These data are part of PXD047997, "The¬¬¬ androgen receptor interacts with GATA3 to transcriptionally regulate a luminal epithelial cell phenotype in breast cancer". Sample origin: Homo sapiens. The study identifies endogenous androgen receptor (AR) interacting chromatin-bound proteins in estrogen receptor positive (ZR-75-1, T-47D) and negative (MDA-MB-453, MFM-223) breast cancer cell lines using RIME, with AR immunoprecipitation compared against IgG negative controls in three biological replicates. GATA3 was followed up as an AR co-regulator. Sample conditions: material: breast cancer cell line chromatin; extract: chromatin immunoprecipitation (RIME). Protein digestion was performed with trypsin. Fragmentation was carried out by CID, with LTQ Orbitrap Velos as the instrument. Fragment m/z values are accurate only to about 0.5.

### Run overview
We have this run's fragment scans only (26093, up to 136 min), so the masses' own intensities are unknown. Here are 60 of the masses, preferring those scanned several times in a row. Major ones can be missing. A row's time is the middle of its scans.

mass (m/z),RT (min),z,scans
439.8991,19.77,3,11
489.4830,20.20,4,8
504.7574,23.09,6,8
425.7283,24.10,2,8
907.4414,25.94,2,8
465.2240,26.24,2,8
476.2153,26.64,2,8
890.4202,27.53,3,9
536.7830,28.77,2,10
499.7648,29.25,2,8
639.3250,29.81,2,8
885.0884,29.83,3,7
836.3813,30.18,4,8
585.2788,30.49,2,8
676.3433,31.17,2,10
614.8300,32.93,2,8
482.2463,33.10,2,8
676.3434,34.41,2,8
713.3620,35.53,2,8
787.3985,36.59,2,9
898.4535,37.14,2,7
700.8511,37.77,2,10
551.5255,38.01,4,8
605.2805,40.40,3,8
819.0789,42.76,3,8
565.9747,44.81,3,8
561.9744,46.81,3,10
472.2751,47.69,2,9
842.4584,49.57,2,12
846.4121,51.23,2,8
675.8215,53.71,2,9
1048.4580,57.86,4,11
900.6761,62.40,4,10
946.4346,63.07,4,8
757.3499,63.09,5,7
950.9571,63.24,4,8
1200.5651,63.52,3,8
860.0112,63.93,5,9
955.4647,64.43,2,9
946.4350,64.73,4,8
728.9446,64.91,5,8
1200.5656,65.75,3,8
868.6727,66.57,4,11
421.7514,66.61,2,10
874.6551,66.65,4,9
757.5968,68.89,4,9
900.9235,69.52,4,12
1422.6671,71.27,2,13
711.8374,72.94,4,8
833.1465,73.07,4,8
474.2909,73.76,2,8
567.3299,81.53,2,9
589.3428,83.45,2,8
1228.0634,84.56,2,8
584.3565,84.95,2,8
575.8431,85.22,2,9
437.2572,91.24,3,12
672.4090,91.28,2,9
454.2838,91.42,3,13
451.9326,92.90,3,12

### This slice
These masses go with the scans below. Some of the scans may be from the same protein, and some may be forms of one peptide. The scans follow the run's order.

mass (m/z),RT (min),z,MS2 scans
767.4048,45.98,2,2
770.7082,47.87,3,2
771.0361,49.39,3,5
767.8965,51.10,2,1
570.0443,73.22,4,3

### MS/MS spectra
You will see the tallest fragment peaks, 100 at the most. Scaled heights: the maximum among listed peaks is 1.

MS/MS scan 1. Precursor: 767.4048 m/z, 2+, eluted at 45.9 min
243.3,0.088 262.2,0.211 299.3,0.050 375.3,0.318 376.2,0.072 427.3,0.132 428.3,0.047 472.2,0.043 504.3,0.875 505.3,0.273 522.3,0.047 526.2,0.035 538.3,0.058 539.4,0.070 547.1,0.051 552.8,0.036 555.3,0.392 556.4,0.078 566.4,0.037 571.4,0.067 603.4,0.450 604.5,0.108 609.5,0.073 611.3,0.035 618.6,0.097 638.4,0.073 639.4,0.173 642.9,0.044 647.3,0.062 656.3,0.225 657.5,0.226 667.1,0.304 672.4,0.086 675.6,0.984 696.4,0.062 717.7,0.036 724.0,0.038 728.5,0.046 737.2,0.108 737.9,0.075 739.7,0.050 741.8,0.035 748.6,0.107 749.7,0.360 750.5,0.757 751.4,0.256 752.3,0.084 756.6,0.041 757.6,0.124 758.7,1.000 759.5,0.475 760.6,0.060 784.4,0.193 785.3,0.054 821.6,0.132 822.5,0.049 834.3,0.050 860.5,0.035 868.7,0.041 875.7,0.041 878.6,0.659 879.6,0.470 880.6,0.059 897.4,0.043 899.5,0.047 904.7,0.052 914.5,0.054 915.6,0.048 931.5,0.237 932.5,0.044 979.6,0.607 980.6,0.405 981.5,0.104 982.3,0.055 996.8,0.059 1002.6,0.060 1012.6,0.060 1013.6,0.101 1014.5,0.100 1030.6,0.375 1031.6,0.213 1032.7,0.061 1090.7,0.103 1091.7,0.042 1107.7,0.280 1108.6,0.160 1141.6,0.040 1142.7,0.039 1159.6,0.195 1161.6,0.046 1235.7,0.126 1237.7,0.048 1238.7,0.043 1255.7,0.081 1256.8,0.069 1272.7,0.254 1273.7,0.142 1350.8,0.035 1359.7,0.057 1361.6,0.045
Assignment: AINQQTGAFVEISR
P(correct): 0.99
Not ruled out: none in contention
From: Far upstream element-binding protein 2 (KHSRP, Q92945)
Labelled peaks: 262.2 y2; 299.3 b3; 375.3 y3; 376.2 y3 isotope; 427.3 b4; 428.3 b4 isotope; 504.3 y4; 505.3 y4 isotope; 538.3 b5-NH3; 555.3 b5; 556.4 b5 isotope; 603.4 y5; 604.5 y5 isotope; 618.6 y11++; 638.4 b6-H2O; 639.4 b6-NH3; 656.3 b6; 675.6 y12++; 696.4 b7-NH3; 750.5 y6; 751.4 y6 isotope; 758.7 precursor-H2O++; 784.4 b8; 785.3 b8 isotope; 821.6 y7; 822.5 y7 isotope; 860.5 y8-H2O; 878.6 y8; 879.6 y8 isotope; 914.5 b9-NH3; 931.5 b9; 932.5 b9 isotope; 979.6 y9; 980.6 y9 isotope; 1002.6 a10; 1012.6 b10-H2O; 1013.6 b10-NH3; 1030.6 b10; 1031.6 b10 isotope; 1107.7 y10; 1108.6 y10 isotope; 1141.6 b11-H2O; 1159.6 b11; 1235.7 y11; 1255.7 b12-NH3; 1256.8 b12-NH3 isotope; 1272.7 b12; 1273.7 b12 isotope; 1359.7 b13

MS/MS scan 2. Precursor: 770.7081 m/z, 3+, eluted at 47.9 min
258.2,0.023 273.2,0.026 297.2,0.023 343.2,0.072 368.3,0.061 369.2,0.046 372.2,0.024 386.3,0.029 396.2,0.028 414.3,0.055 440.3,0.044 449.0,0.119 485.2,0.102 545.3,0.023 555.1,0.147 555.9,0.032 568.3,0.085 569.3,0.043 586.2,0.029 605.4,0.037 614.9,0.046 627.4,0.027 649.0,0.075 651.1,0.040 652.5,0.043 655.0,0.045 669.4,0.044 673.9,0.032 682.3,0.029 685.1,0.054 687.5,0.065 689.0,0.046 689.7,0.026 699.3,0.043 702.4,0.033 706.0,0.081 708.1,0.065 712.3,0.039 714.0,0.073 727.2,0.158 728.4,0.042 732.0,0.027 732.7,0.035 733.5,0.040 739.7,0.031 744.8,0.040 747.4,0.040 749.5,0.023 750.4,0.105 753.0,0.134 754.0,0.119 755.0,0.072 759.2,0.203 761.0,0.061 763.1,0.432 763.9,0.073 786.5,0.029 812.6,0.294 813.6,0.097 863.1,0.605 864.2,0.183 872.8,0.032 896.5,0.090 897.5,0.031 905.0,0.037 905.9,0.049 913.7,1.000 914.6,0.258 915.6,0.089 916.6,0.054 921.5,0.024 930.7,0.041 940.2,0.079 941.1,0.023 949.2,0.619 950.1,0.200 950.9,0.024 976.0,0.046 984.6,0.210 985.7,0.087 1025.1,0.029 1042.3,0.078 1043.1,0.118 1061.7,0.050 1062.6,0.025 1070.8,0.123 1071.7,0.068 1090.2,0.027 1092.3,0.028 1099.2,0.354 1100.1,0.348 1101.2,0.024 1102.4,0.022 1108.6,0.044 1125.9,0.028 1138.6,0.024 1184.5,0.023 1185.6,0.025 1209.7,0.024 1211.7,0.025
Assignment: IGGDAATTVNNSTPDFGFGGQKR
P(correct): 0.99
Not ruled out: none in contention
From: Far upstream element-binding protein 2 (KHSRP, Q92945)
Labelled peaks: 343.2 b4; 449.0 y8++; 485.2 b6; 545.3 y5; 555.1 y10++; 568.3 b7-H2O; 569.3 b7-H2O isotope; 586.2 b7; 706.0 y13++; 749.5 y7; 763.1 y14++; 786.5 b9; 812.6 y15++; 863.1 y16++; 896.5 y8; 897.5 y8 isotope; 913.7 y17++; 949.2 y18++; 984.6 y19++; 1070.8 y21++; 1099.2 y22++; 1108.6 y10; 1209.7 y11

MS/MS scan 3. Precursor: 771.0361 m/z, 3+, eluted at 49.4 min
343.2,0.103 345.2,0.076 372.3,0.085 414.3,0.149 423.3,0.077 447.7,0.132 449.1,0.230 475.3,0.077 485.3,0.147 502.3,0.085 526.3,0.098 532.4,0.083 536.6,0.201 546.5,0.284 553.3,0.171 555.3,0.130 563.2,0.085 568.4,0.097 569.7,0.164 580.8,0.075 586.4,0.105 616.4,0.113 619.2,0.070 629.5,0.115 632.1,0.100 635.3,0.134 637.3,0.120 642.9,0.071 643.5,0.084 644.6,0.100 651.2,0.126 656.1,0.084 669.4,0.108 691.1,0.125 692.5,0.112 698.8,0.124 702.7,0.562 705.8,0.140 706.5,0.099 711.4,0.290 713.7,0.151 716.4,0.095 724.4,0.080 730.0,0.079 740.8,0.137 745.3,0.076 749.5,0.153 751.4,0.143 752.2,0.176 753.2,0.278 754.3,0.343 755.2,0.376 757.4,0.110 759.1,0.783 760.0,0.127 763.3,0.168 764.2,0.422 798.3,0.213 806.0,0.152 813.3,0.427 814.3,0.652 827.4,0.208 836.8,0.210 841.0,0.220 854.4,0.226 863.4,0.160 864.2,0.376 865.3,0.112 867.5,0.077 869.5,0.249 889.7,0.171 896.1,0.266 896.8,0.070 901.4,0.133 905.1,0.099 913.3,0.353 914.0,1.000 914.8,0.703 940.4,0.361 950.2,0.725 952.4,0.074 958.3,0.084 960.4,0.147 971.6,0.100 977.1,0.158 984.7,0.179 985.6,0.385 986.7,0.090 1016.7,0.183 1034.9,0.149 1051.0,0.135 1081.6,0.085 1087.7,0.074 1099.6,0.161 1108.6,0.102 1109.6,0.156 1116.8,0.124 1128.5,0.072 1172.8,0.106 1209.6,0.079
Relative to scan 2, this peptide measures about 0.98 Da heavier. Recurring here: scan 2's y7, y10, y11, y13++, y14++, y16++, y17++ and y22++.
Assignment: IGGDAATTVN[Deamidated]NSTPDFGFGGQKR
P(correct): 0.85
Not ruled out: IGGDAATTVNN[Deamidated]STPDFGFGGQKR (prob. 0.05); IGGDAATTVNNSTPDFGFGGQ[Deamidated]KR (prob. 0.05)
Localization is not certain.
From: Far upstream element-binding protein 2 (KHSRP, Q92945)
Labelled peaks, assuming the first: 343.2 b4; 414.3 b5 or y3-NH3; 485.3 b6; 586.4 b7; 692.5 y6; 705.8 y13++; 749.5 y7; 763.3 y14++; 813.3 y15++; 863.4 y16++; 901.4 b10; 914.0 y17++; 1099.6 y22++; 1108.6 y10; 1209.6 y11

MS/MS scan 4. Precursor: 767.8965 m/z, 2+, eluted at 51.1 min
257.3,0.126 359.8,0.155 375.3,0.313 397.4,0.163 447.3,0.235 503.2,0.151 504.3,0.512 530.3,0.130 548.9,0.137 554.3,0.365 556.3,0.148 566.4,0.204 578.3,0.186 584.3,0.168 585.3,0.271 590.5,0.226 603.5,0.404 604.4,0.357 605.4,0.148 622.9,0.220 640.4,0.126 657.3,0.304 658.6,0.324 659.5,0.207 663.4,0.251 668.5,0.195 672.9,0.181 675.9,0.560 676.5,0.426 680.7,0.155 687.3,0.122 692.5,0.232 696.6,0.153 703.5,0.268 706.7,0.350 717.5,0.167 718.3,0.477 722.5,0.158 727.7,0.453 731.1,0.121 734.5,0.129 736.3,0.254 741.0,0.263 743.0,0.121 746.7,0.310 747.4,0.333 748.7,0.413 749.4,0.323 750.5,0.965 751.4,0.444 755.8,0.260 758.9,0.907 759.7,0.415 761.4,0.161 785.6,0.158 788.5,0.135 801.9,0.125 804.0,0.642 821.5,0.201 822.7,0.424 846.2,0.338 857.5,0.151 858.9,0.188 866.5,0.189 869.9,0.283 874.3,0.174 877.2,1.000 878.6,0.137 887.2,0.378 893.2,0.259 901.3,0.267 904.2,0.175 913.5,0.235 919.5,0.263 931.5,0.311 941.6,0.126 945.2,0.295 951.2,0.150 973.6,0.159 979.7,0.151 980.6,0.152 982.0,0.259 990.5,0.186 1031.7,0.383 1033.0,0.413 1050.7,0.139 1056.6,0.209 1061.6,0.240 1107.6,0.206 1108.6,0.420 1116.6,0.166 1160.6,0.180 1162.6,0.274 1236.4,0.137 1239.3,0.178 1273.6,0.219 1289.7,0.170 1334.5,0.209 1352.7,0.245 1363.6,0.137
Assignment: AINQ[Deamidated]QTGAFVEISR
P(correct): 0.45
Not ruled out: AIN[Deamidated]QQTGAFVEISR (prob. 0.25); AINQQ[Deamidated]TGAFVEISR (prob. 0.25)
Localization is not certain.
From: Far upstream element-binding protein 2 (KHSRP, Q92945)
Labelled peaks, assuming the first: 375.3 y3; 504.3 y4; 554.3 y10++; 556.3 b5; 603.5 y5; 640.4 b6-NH3; 657.3 b6; 675.9 y12++; 750.5 y6; 751.4 y6 isotope; 758.9 precursor-H2O++; 785.6 b8; 821.5 y7; 878.6 y8; 979.7 y9; 1031.7 b10; 1107.6 y10; 1160.6 b11; 1273.6 b12

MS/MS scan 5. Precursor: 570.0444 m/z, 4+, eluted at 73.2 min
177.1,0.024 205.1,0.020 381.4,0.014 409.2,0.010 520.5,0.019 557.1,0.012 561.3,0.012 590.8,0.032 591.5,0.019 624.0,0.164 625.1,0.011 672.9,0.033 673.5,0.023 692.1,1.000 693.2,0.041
Assignment: no peptide assigned

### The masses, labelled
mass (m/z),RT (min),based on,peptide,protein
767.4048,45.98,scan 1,AINQQTGAFVEISR,KHSRP
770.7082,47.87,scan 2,IGGDAATTVNNSTPDFGFGGQKR,KHSRP
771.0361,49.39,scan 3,IGGDAATTVN[Deamidated]NSTPDFGFGGQKR (site uncertain),KHSRP
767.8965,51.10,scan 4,AINQ[Deamidated]QTGAFVEISR (site uncertain),KHSRP
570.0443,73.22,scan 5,not assigned,-

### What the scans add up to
- Scans 1, 2, 3 and 4: 2 peptides of Far upstream element-binding protein 2 (KHSRP, Q92945). These scans cover residues 88-110 and 449-462 of its 711 residues.